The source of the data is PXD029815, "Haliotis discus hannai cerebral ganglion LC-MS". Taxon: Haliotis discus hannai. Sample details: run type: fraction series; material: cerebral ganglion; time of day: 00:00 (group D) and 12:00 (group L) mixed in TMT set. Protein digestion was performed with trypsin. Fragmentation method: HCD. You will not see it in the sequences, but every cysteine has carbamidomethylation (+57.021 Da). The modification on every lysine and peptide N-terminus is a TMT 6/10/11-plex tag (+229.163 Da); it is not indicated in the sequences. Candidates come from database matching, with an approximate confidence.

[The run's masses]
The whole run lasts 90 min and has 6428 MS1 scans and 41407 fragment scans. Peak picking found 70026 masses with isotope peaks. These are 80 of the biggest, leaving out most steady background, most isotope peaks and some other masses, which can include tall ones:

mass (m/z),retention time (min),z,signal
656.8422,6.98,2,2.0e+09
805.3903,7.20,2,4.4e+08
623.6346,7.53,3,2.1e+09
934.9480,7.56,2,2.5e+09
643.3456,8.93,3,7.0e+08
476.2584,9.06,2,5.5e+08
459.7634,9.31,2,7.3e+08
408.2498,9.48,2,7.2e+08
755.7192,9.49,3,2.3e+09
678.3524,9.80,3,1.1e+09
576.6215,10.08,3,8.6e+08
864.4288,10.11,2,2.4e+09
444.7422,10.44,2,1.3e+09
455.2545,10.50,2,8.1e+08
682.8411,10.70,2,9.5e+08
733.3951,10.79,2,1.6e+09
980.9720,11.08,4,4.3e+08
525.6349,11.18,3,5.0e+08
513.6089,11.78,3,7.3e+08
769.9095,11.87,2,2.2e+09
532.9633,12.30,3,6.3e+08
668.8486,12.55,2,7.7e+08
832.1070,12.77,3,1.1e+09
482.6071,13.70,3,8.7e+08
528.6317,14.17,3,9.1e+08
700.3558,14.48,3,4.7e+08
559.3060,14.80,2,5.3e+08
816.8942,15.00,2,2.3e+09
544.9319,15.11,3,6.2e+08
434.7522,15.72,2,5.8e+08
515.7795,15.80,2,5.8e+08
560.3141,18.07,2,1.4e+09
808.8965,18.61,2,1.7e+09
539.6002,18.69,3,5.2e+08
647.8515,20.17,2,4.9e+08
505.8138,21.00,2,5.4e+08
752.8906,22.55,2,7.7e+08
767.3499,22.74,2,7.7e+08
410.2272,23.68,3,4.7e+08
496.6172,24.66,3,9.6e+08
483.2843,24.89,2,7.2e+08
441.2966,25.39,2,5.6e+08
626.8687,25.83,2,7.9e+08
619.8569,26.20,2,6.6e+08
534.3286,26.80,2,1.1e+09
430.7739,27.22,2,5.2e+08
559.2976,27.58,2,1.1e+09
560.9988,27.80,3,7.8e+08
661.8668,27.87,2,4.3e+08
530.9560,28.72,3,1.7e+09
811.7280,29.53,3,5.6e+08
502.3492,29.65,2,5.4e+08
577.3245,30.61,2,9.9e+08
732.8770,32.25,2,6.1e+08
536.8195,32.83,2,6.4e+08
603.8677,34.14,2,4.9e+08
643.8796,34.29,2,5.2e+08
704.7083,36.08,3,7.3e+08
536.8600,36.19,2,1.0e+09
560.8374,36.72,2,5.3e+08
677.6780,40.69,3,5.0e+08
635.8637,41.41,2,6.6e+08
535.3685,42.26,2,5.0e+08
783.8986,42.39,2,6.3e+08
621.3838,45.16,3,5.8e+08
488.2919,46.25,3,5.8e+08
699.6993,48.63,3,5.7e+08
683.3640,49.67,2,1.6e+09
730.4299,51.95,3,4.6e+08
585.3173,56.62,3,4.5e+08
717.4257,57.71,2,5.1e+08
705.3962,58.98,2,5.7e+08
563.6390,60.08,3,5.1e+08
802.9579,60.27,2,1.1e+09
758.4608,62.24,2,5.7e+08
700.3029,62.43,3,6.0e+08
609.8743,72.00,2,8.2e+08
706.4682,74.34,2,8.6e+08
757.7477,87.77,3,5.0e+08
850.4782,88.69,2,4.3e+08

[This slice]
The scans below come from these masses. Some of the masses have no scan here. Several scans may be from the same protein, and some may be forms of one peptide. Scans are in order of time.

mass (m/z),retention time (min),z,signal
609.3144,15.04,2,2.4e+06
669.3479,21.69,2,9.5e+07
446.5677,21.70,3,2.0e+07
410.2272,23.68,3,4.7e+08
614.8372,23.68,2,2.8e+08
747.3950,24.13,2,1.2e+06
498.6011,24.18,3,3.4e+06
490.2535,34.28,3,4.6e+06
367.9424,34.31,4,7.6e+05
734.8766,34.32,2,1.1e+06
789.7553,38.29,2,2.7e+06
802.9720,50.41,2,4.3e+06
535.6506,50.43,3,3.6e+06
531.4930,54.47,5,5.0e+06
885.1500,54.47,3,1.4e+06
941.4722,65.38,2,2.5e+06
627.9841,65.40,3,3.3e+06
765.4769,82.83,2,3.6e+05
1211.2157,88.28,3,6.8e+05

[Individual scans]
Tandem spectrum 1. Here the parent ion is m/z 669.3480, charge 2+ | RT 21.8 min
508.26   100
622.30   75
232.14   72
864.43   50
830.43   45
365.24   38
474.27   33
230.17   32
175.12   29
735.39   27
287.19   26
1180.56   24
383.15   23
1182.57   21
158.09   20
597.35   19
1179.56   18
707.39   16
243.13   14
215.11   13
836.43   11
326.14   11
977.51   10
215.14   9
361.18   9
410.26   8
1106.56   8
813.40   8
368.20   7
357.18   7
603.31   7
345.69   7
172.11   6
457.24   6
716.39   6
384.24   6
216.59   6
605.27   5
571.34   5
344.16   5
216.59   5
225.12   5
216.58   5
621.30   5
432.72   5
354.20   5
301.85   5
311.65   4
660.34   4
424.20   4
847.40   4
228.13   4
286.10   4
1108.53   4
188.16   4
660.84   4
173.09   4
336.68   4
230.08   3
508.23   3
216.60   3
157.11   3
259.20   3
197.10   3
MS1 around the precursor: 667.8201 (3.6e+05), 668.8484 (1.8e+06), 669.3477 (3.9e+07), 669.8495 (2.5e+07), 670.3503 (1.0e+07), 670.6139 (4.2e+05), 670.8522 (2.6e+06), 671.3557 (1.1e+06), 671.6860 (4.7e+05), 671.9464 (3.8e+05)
Matches:
#1 YDNLELEGR (firm, 99%)
Protein: Hemocyanin type 1 (A0A7R6RYX0, Haliotis discus)
Assigned peaks:
157.11: y1-H2O
158.09: y1-NH3
175.12: y1
215.11: y2-NH3
215.14: int LE-CO
225.12: int LE-H2O
228.13: int NL
230.08: int DN
230.17: whole tag
232.14: y2
243.13: int LE
344.16: y3-NH3
357.18: int NLE
361.18: y3
365.24: a1
457.24: y4-NH3
474.27: y4
508.26: b2
603.31: y5
605.27: b3-NH3
622.30: b3
660.34: precursor-H2O²⁺
660.84: precursor-NH3²⁺
707.39: a4
716.39: y6
735.39: b4
813.40: y7-NH3
830.43: y7
836.43: a5
847.40: b5-NH3
864.43: b5
977.51: b6
1106.56: b7

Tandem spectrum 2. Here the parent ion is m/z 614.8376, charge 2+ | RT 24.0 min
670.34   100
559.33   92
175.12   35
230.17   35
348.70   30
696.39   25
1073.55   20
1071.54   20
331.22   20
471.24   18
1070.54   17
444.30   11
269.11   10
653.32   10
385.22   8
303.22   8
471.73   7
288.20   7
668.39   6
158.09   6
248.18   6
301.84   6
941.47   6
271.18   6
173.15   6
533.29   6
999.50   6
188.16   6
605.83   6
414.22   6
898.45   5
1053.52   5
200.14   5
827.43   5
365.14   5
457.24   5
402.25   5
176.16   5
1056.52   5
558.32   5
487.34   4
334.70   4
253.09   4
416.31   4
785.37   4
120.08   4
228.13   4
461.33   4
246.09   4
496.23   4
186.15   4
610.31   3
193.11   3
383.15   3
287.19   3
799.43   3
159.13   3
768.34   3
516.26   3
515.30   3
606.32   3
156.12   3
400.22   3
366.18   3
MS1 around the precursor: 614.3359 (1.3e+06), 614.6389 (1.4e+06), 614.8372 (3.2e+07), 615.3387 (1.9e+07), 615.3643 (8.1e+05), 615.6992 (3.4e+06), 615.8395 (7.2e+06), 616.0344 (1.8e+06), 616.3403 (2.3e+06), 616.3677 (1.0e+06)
Matches:
#1 TLDHMNLR (firm, 99%)
Protein: Hemocyanin type 1 (A0A7R6RYX0, Haliotis discus)
Assigned peaks:
158.09: y1-NH3
175.12: y1
200.14: int NL-CO
228.13: int NL
230.17: whole tag
246.09: int MN
253.09: int DH
269.11: int HM
271.18: y2-NH3
288.20: y2
303.22: a1
331.22: b1
348.70: b4²⁺
366.18: int LDH
383.15: int HMN
385.22: y3-NH3
402.25: y3
414.22: b5²⁺
416.31: a2
444.30: b2
471.24: b6²⁺
496.23: int HMNL
516.26: y4-NH3
533.29: y4
559.33: b3
605.83: precursor-H2O²⁺
606.32: precursor-NH3²⁺
653.32: y5-NH3
668.39: a4
670.34: y5
696.39: b4
768.34: y6-NH3
785.37: y6
799.43: a5
827.43: b5
898.45: y7
941.47: b6

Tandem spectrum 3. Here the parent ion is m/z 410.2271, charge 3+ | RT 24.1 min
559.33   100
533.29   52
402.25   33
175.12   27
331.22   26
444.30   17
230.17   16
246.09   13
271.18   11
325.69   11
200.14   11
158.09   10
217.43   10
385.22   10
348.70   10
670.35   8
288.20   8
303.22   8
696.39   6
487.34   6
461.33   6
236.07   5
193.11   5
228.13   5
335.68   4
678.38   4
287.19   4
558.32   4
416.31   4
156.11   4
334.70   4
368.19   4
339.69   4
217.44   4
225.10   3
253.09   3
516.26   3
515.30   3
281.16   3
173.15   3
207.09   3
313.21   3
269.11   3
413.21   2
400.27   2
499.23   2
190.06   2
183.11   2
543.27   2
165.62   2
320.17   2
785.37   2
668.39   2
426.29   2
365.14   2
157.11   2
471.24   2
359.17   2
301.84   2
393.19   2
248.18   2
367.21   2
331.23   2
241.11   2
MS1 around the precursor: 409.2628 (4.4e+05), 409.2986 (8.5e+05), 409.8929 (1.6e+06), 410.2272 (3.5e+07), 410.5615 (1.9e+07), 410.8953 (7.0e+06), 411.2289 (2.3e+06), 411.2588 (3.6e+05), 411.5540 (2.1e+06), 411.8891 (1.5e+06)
The same neutral mass as scan 2, in a different charge state and at about the same time. The peaks in common include scan 2's b4²⁺, b6²⁺, y1, y2, y3, y4, y5 and y6.
Matches:
#1 TLDHMNLR (firm, 99%)
Protein: Hemocyanin type 1 (A0A7R6RYX0, Haliotis discus)
Assigned peaks:
157.11: y1-H2O
158.09: y1-NH3
175.12: y1
200.14: int NL-CO
225.10: int DH-CO
228.13: int NL
230.17: whole tag
241.11: int HM-CO
246.09: int MN
253.09: int DH
269.11: int HM
271.18: y2-NH3
288.20: y2
303.22: a1
331.22: b1
335.68: y5²⁺
339.69: b4-H2O²⁺
348.70: b4²⁺
359.17: int MNL
385.22: y3-NH3
393.19: y6²⁺
402.25: y3
416.31: a2
426.29: b2-H2O
444.30: b2
471.24: b6²⁺
516.26: y4-NH3
533.29: y4
559.33: b3
668.39: a4
670.35: y5
678.38: b4-H2O
696.39: b4
785.37: y6

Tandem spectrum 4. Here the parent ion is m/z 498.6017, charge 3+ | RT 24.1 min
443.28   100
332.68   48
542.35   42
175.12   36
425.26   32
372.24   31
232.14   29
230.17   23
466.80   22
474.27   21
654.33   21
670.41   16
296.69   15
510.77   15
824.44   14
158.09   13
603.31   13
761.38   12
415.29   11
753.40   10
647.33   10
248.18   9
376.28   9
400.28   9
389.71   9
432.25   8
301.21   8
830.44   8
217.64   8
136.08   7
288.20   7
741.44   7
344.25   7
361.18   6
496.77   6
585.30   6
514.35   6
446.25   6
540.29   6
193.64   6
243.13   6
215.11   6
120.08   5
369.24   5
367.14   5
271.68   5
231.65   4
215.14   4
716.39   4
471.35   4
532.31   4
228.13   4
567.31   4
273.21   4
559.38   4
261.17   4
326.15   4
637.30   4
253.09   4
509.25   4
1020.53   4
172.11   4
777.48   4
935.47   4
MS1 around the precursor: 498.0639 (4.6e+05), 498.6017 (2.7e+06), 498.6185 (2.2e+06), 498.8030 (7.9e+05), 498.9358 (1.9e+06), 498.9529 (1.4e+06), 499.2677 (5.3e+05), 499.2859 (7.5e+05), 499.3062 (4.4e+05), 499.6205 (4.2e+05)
Against scan 1, the neutral mass is about 156.10 Da heavier. Recurring here: that scan's y1, y2, y3, y4, y5, y6 and y7. Moved by the same mass: that scan's b5 to 1020.53 (b6 here).
Matches:
#1 RYDNLELEGR (firm, 99%)
Protein: Hemocyanin type 1 (A0A7R6RYX0, Haliotis discus)
Assigned peaks:
136.08: immonium Y
158.09: y1-NH3
175.12: y1
193.64: b1²⁺
215.11: y2-NH3
230.17: whole tag
232.14: y2
332.68: b3²⁺
361.18: y3
389.71: b4²⁺
446.25: b5²⁺
474.27: y4
510.77: b6²⁺
532.31: b2-NH3
567.31: b7²⁺
585.30: y5-H2O
603.31: y5
647.33: b3-NH3
716.39: y6
761.38: b4-NH3
830.44: y7
1020.53: b6

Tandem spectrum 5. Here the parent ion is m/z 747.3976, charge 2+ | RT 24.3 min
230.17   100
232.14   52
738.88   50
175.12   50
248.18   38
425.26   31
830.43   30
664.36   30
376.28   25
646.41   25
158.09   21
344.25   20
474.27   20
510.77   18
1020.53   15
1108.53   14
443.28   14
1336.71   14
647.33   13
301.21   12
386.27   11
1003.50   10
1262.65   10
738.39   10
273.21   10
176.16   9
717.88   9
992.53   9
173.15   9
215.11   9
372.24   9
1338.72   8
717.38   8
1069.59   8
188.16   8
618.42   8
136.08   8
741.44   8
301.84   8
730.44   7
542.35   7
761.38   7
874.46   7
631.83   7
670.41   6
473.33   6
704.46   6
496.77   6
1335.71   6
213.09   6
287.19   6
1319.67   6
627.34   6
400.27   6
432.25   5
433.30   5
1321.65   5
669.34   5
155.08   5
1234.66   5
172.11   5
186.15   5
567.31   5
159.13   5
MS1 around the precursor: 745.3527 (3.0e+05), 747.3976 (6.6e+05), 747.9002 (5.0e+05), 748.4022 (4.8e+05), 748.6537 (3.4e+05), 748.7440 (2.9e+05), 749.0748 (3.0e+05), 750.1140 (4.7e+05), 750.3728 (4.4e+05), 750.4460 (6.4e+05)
The same neutral mass as scan 4, at another charge and at about the same time. Shared peaks include scan 4's b6, b6²⁺, b7²⁺, y1, y2, y4 and y7.
Matches:
#1 RYDNLELEGR (firm, 99%)
Protein: Hemocyanin type 1 (A0A7R6RYX0, Haliotis discus)
Assigned peaks:
136.08: immonium Y
158.09: y1-NH3
175.12: y1
215.11: y2-NH3
230.17: whole tag
232.14: y2
386.27: b1
474.27: y4
510.77: b6²⁺
567.31: b7²⁺
631.83: b8²⁺
647.33: b3-NH3
664.36: b3
738.39: precursor-H2O²⁺
738.88: precursor-NH3²⁺
761.38: b4-NH3
830.43: y7
874.46: b5-NH3
992.53: a6
1003.50: b6-NH3
1020.53: b6
1108.53: y9
1234.66: a8
1262.65: b8
1319.67: b9

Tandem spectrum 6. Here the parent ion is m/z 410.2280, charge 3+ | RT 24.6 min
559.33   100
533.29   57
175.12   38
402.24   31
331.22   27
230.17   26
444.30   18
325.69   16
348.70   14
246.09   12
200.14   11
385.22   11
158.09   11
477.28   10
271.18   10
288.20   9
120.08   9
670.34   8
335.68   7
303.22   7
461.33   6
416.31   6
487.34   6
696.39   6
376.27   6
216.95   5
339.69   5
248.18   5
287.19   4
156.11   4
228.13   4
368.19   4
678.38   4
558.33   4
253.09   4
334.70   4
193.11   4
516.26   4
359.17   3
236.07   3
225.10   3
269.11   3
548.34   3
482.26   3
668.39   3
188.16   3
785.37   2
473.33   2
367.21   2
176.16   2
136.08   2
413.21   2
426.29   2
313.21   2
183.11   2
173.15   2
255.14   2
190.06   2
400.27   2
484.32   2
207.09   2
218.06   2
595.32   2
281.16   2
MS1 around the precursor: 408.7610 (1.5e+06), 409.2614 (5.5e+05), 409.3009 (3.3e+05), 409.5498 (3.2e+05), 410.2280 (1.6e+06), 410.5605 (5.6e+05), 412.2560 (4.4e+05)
Same neutral mass as scan 2, at another charge. Recurring here: scan 2's b4, b4²⁺, y1, y2, y3, y4, y5 and y6.
Matches:
#1 TLDHMNLR (firm, 99%)
Protein: Hemocyanin type 1 (A0A7R6RYX0, Haliotis discus)
Assigned peaks:
158.09: y1-NH3
175.12: y1
200.14: int NL-CO
225.10: int DH-CO
228.13: int NL
230.17: whole tag
246.09: int MN
253.09: int DH
269.11: int HM
271.18: y2-NH3
288.20: y2
303.22: a1
331.22: b1
335.68: y5²⁺
339.69: b4-H2O²⁺
348.70: b4²⁺
385.22: y3-NH3
402.24: y3
416.31: a2
426.29: b2-H2O
444.30: b2
516.26: y4-NH3
533.29: y4
559.33: b3
668.39: a4
670.34: y5
678.38: b4-H2O
696.39: b4
785.37: y6

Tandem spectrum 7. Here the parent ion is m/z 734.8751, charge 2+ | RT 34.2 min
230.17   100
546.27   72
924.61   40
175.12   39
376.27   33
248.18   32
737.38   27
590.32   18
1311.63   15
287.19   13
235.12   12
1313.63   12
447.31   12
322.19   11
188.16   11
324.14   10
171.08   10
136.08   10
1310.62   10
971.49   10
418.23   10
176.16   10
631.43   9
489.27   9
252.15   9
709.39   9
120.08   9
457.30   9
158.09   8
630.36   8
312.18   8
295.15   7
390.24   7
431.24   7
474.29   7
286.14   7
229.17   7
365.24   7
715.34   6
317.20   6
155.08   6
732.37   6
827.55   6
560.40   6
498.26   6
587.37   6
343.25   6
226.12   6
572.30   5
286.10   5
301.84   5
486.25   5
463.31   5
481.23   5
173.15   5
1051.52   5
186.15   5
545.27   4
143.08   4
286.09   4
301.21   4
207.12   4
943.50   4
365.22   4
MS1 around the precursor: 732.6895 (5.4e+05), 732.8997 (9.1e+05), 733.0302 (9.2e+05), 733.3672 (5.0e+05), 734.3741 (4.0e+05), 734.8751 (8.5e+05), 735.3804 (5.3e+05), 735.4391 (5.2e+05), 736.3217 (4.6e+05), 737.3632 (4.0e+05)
Matches:
#1 GMATFPHWHR (firm, 99%)
Protein: Hemocyanin type 1 (A0A7R6RYX0, Haliotis discus)
Assigned peaks:
120.08: immonium F
158.09: y1-NH3
175.12: y1
230.17: whole tag
287.19: b1
295.15: y2-NH3
312.18: y2
390.24: a2
418.23: b2
481.23: y3-NH3
486.25: b7²⁺
489.27: b3
498.26: y3
572.30: b4-H2O
590.32: b4
709.39: a5
715.34: y5-NH3
732.37: y5
737.38: b5
943.50: a7
971.49: b7
1051.52: y8

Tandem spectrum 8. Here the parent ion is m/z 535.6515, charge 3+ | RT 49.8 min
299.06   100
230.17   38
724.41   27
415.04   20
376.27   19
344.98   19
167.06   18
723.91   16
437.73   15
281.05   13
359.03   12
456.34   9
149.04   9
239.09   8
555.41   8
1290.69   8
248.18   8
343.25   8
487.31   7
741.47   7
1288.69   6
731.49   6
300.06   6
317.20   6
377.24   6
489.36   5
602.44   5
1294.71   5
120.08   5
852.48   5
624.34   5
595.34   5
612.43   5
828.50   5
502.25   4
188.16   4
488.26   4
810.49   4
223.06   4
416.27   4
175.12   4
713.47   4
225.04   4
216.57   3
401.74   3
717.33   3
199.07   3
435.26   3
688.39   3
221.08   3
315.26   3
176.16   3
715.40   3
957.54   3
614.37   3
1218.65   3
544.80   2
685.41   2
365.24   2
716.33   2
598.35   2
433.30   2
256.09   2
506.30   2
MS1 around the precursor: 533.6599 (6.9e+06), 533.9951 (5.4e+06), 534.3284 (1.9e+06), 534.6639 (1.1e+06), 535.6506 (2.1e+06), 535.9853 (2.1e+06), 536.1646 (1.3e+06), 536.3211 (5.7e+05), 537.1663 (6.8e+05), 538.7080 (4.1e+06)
Matches:
#1 SVAHIDELIK with a sodium ion in place of a proton (+21.982 Da) (unlocalised) (tentative, 40%)
Protein: Hemocyanin type 1 (A0A7R6RYX0, Haliotis discus), if the peptide is right
Assigned peaks:
230.17: whole tag
317.20: b1
376.27: y1
377.24: y4²⁺
416.27: b2
487.31: b3
489.36: y2
502.25: b7²⁺
595.34: y8²⁺
602.44: y3
852.48: b6

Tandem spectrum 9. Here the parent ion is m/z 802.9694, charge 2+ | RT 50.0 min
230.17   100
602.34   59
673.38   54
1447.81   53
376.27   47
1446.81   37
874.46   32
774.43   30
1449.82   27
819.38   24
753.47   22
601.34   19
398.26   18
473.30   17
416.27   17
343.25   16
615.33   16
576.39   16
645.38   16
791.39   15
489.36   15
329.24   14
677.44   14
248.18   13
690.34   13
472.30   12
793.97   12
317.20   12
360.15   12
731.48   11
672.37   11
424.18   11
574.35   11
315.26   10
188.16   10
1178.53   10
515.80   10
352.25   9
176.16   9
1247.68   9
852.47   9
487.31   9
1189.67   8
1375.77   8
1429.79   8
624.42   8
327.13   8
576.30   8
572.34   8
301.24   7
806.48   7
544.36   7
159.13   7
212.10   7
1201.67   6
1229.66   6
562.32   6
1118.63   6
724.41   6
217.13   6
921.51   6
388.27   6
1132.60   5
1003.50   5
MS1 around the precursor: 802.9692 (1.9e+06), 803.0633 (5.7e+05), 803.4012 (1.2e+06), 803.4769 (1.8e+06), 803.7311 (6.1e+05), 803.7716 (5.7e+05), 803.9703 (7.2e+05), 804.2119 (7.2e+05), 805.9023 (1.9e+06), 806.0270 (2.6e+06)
Matches:
#1 SVAHIDELIK plus a sodium ion in place of a proton (+21.982 Da), site not determined (good, 90%)
Protein: Hemocyanin type 1 (A0A7R6RYX0, Haliotis discus)
Assigned peaks:
230.17: whole tag
317.20: b1
376.27: y1
388.27: a2
398.26: b2-H2O
416.27: b2
487.31: b3
489.36: y2
615.33: b9²⁺
731.48: y4
793.97: precursor-H2O²⁺
874.46: b6
1003.50: b7
1118.63: y7
1189.67: y8
1201.67: a9
1229.66: b9

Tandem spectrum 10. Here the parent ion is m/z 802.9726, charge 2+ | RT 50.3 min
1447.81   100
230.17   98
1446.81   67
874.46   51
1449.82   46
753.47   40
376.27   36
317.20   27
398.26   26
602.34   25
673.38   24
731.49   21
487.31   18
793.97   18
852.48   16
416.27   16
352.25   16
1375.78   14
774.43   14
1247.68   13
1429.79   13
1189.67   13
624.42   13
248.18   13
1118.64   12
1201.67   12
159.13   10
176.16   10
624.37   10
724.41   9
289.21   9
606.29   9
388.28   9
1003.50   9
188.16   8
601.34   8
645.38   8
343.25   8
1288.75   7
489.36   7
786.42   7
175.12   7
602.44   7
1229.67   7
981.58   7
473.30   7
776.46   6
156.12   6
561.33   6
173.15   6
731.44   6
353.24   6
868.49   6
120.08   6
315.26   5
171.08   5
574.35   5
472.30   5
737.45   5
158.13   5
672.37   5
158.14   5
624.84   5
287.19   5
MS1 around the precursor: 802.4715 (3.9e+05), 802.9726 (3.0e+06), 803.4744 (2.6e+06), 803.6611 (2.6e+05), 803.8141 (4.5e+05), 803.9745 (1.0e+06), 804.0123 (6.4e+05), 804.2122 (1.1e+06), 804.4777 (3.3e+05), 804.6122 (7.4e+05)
Same precursor as scan 9 and at about the same time. The peaks in common include scan 9's b6, b7, b9, y1, y2, y4, y7 and y8.
Matches:
#1 SVAHIDELIK + a sodium ion in place of a proton (+21.982 Da) (site open) (good, 90%)
Protein: Hemocyanin type 1 (A0A7R6RYX0, Haliotis discus)
Assigned peaks:
230.17: whole tag
289.21: a1
317.20: b1
376.27: y1
388.28: a2
398.26: b2-H2O
416.27: b2
487.31: b3
489.36: y2
602.44: y3
624.37: b4
731.49: y4
737.45: b5
793.97: precursor-H2O²⁺
868.49: y5
874.46: b6
981.58: y6
1003.50: b7
1118.64: y7
1189.67: y8
1201.67: a9
1229.67: b9
1288.75: y9

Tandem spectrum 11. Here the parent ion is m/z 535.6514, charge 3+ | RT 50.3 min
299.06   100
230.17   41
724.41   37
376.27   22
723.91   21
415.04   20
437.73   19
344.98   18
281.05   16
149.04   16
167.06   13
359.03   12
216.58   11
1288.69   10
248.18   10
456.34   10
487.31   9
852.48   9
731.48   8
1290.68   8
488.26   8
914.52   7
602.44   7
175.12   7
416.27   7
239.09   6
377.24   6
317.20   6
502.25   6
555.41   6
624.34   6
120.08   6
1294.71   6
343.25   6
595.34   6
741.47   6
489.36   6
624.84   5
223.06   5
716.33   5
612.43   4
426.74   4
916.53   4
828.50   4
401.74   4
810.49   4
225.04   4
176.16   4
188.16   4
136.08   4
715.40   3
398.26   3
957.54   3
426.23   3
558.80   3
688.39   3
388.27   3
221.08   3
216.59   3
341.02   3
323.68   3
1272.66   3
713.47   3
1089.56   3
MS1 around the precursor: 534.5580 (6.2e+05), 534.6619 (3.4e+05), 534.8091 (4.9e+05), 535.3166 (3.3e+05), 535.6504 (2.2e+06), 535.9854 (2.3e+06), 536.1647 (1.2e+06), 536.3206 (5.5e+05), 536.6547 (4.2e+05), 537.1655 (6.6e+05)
Same neutral mass as scan 10, at another charge and at about the same time. A modification may sit on another residue here, which would move the fragments between the two sites. Recurring here: scan 10's b1, b2, b3, y1, y2 and y3.
Matches:
#1 SVAHIDELIK with a sodium ion in place of a proton (+21.982 Da) (unlocalised) (good, 90%)
Protein: Hemocyanin type 1 (A0A7R6RYX0, Haliotis discus)
Assigned peaks:
230.17: whole tag
317.20: b1
376.27: y1
377.24: y4²⁺
388.27: a2
398.26: b2-H2O
416.27: b2
426.23: y5-NH3²⁺
426.74: b6²⁺
487.31: b3
489.36: y2
502.25: b7²⁺
558.80: b8²⁺
595.34: y8²⁺
602.44: y3
852.48: b6

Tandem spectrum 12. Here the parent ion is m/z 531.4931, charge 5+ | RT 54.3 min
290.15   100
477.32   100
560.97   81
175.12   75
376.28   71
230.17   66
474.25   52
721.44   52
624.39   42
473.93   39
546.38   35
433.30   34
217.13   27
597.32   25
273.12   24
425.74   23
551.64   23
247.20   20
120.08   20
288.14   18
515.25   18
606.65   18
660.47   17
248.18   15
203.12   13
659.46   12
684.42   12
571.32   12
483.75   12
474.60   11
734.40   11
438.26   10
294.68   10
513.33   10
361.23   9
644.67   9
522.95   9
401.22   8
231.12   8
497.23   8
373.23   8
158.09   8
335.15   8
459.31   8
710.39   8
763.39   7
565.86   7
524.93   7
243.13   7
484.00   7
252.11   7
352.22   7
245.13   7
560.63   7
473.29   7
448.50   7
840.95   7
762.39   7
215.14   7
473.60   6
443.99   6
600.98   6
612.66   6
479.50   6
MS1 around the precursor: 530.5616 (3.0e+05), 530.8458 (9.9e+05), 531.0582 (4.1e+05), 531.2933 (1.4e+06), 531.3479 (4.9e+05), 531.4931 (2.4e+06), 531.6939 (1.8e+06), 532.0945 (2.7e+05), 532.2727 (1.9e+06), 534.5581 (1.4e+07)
Matches:
#1 AMRPFN(deam)KDFNHNPFTK selected as M+1 (fair, 75%)
Protein: Hemocyanin type 1 (A0A7R6RYX0, Haliotis discus), if the peptide is right
Assigned peaks:
120.08: immonium F
217.13: int PF-CO
230.17: whole tag
245.13: int PF
252.11: int NH
294.68: b3²⁺
352.22: y4-H2O²⁺
361.23: y4²⁺
376.28: y1
459.31: y2-H2O
473.29: int N(deam)K
473.93: b8³⁺
474.25: b6²⁺
477.32: y2
522.95: b9³⁺
560.97: b10³⁺
571.32: b3-NH3
606.65: b11³⁺
624.39: y3
644.67: b12³⁺
710.39: b8²⁺
721.44: y4
734.40: int KDFN
840.95: b10²⁺

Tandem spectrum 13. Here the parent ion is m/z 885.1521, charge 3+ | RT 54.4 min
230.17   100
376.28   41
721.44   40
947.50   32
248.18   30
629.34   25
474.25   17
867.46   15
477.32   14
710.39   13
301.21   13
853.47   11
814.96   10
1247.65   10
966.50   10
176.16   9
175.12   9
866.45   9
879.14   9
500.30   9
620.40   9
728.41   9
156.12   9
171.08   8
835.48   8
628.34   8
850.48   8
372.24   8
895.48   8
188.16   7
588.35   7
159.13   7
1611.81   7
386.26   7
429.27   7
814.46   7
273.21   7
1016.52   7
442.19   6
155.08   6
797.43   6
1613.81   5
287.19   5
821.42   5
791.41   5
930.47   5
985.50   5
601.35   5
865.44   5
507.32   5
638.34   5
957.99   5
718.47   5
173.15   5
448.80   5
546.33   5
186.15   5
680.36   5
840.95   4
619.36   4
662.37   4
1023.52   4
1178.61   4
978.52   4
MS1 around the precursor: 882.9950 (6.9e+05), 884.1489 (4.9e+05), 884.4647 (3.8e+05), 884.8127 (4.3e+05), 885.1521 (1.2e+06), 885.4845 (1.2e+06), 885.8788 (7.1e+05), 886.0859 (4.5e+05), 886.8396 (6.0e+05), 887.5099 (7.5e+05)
Matches:
#1 AMRPFN(deam)KDFNHNPFTK selected as M+1 (good, 85%)
Protein: Hemocyanin type 1 (A0A7R6RYX0, Haliotis discus)
Assigned peaks:
230.17: whole tag
273.21: a1
301.21: b1
376.28: y1
474.25: b6²⁺
477.32: y2
588.35: b3
710.39: b8²⁺
721.44: y4
814.46: b5-H2O
835.48: y5
840.95: b10²⁺
853.47: y10²⁺
879.14: precursor-NH3³⁺
930.47: b6-NH3
947.50: b6
957.99: b12-NH3²⁺
966.50: b12²⁺

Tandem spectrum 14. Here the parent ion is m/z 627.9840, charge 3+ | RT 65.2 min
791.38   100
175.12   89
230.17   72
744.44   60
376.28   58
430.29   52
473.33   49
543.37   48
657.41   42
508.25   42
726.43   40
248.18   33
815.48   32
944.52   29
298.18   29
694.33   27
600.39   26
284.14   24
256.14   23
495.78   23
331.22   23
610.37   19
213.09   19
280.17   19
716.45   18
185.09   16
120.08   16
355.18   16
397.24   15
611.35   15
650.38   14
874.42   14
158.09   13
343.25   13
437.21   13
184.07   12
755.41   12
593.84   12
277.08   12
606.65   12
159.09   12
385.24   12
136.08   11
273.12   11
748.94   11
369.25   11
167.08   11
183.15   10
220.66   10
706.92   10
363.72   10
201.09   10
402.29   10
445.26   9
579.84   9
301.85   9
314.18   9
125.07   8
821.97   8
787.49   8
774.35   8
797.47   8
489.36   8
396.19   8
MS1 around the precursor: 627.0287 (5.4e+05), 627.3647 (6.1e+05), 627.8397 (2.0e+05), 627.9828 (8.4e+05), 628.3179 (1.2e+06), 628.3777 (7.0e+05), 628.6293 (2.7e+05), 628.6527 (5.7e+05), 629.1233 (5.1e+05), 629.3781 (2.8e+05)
Matches:
#1 TVLGGSAEM(ox)PWAFDR (firm, 99%)
Protein: Hemocyanin type 1 (A0A7R6RYX0, Haliotis discus)
Assigned peaks:
120.08: immonium F
158.09: y1-NH3
159.09: immonium W
175.12: y1
201.09: int AE
230.17: whole tag
256.14: int PW-CO
273.12: y2-NH3
277.08: int EM(ox)
284.14: int PW
331.22: b1
355.18: int PWA
396.19: y6²⁺
402.29: a2
430.29: b2
437.21: y3
508.25: y4
543.37: b3
600.39: b4
606.65: precursor-CH4SO³⁺
657.41: b5
694.33: y5
716.45: a6
726.43: b6-H2O
744.44: b6
774.35: y6-NH3
787.49: a7
791.38: y6
797.47: b7-H2O
815.48: b7
874.42: y7-CH4SO
944.52: b8

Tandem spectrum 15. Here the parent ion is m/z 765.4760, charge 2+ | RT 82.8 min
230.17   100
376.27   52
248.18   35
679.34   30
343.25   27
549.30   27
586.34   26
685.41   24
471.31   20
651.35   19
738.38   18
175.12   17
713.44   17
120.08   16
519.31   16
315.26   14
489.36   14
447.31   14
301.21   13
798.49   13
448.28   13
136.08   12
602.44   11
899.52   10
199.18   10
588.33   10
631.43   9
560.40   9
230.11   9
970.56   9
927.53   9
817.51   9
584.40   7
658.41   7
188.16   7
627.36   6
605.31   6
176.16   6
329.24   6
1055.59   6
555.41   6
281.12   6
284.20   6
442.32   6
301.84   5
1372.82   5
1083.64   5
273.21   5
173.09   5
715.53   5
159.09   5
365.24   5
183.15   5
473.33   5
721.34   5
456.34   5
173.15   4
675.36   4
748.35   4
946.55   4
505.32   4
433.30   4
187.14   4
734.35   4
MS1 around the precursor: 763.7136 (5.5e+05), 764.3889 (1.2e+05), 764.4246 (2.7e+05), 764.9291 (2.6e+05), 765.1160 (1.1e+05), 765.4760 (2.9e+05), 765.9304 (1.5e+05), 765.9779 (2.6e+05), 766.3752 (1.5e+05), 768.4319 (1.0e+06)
Matches:
#1 LQLEWALAK (firm, 99%)
Protein: Hemocyanin type 1 (A0A7R6RYX0, Haliotis discus)
Assigned peaks:
159.09: immonium W
230.17: whole tag
315.26: a1
343.25: b1
376.27: y1
447.31: y2
471.31: b2
560.40: y3
584.40: b3
631.43: y4
713.44: b4
817.51: y5
899.52: b5
946.55: y6
970.56: b6
1083.64: b7

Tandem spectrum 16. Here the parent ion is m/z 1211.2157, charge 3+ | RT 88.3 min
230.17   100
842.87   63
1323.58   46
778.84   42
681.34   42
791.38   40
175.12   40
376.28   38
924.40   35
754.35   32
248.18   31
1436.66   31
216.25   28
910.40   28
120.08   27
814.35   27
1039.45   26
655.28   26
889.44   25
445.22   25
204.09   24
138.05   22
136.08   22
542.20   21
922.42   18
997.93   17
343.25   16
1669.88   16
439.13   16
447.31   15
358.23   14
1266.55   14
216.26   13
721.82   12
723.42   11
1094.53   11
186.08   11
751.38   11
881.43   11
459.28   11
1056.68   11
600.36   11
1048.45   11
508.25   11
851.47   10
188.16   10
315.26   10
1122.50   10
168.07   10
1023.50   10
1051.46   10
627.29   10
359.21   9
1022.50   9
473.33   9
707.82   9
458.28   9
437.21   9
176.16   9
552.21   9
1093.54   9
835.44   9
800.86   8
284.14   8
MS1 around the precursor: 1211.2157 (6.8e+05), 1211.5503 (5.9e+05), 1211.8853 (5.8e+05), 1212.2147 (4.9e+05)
Matches:
#1 ICRDDYTCENAGYFTVLGGSAEMPWAFDR selected as M+1 (firm, 99%)
Protein: Hemocyanin type 1 (A0A7R6RYX0, Haliotis discus)
Assigned peaks:
120.08: immonium F
136.08: immonium Y
175.12: y1
230.17: whole tag
284.14: int PW
315.26: a1
343.25: b1
437.21: y3
445.22: b5²⁺
508.25: y4
721.82: b9²⁺
778.84: b10²⁺
791.38: y6
814.35: b11²⁺
842.87: b12²⁺
889.44: b5
922.42: y7
924.40: b13²⁺
997.93: b14²⁺
1039.45: b15-H2O²⁺
1048.45: b15²⁺
1051.46: y8
1122.50: y9
1266.55: y11
1323.58: y12
1436.66: y13

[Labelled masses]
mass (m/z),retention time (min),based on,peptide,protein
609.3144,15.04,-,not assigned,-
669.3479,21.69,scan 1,YDNLELEGR,Hemocyanin type 1 (A0A7R6RYX0)
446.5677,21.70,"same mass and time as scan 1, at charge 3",YDNLELEGR,Hemocyanin type 1 (A0A7R6RYX0)
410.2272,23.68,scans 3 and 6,TLDHMNLR,Hemocyanin type 1 (A0A7R6RYX0)
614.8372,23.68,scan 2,TLDHMNLR,Hemocyanin type 1 (A0A7R6RYX0)
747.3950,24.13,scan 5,RYDNLELEGR,Hemocyanin type 1 (A0A7R6RYX0)
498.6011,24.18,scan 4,RYDNLELEGR,Hemocyanin type 1 (A0A7R6RYX0)
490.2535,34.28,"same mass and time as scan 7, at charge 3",GMATFPHWHR,Hemocyanin type 1 (A0A7R6RYX0)
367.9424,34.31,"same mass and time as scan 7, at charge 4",GMATFPHWHR,Hemocyanin type 1 (A0A7R6RYX0)
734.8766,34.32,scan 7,GMATFPHWHR,Hemocyanin type 1 (A0A7R6RYX0)
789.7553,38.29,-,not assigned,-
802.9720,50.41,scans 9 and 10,SVAHIDELIK with a sodium ion in place of a proton (+21.982 Da); the site is not settled,Hemocyanin type 1 (A0A7R6RYX0)
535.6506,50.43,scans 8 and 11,SVAHIDELIK with a sodium ion in place of a proton (+21.982 Da); the site is not settled,Hemocyanin type 1 (A0A7R6RYX0)
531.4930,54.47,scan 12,AMRPFN(deam)KDFNHNPFTK selected as M+1 (uncertain),"Hemocyanin type 1 (A0A7R6RYX0), if the peptide is right"
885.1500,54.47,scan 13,AMRPFN(deam)KDFNHNPFTK selected as M+1,Hemocyanin type 1 (A0A7R6RYX0)
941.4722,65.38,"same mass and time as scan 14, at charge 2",TVLGGSAEM(ox)PWAFDR,Hemocyanin type 1 (A0A7R6RYX0)
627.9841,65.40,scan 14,TVLGGSAEM(ox)PWAFDR,Hemocyanin type 1 (A0A7R6RYX0)
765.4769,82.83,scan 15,LQLEWALAK,Hemocyanin type 1 (A0A7R6RYX0)
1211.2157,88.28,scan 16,ICRDDYTCENAGYFTVLGGSAEMPWAFDR selected as M+1,Hemocyanin type 1 (A0A7R6RYX0)

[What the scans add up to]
- Scans 1, 2, 3, 4, 5, 6, 7, 9, 10, 11, 13, 14, 15 and 16: 9 peptides of Hemocyanin type 1 (A0A7R6RYX0, Haliotis discus). These scans cover residues 1965-1984, 2011-2039, 2048-2055, 2161-2170, 2174-2182 and 2344-2359 of its 3420 residues. Scans 8 and 12 may belong here too.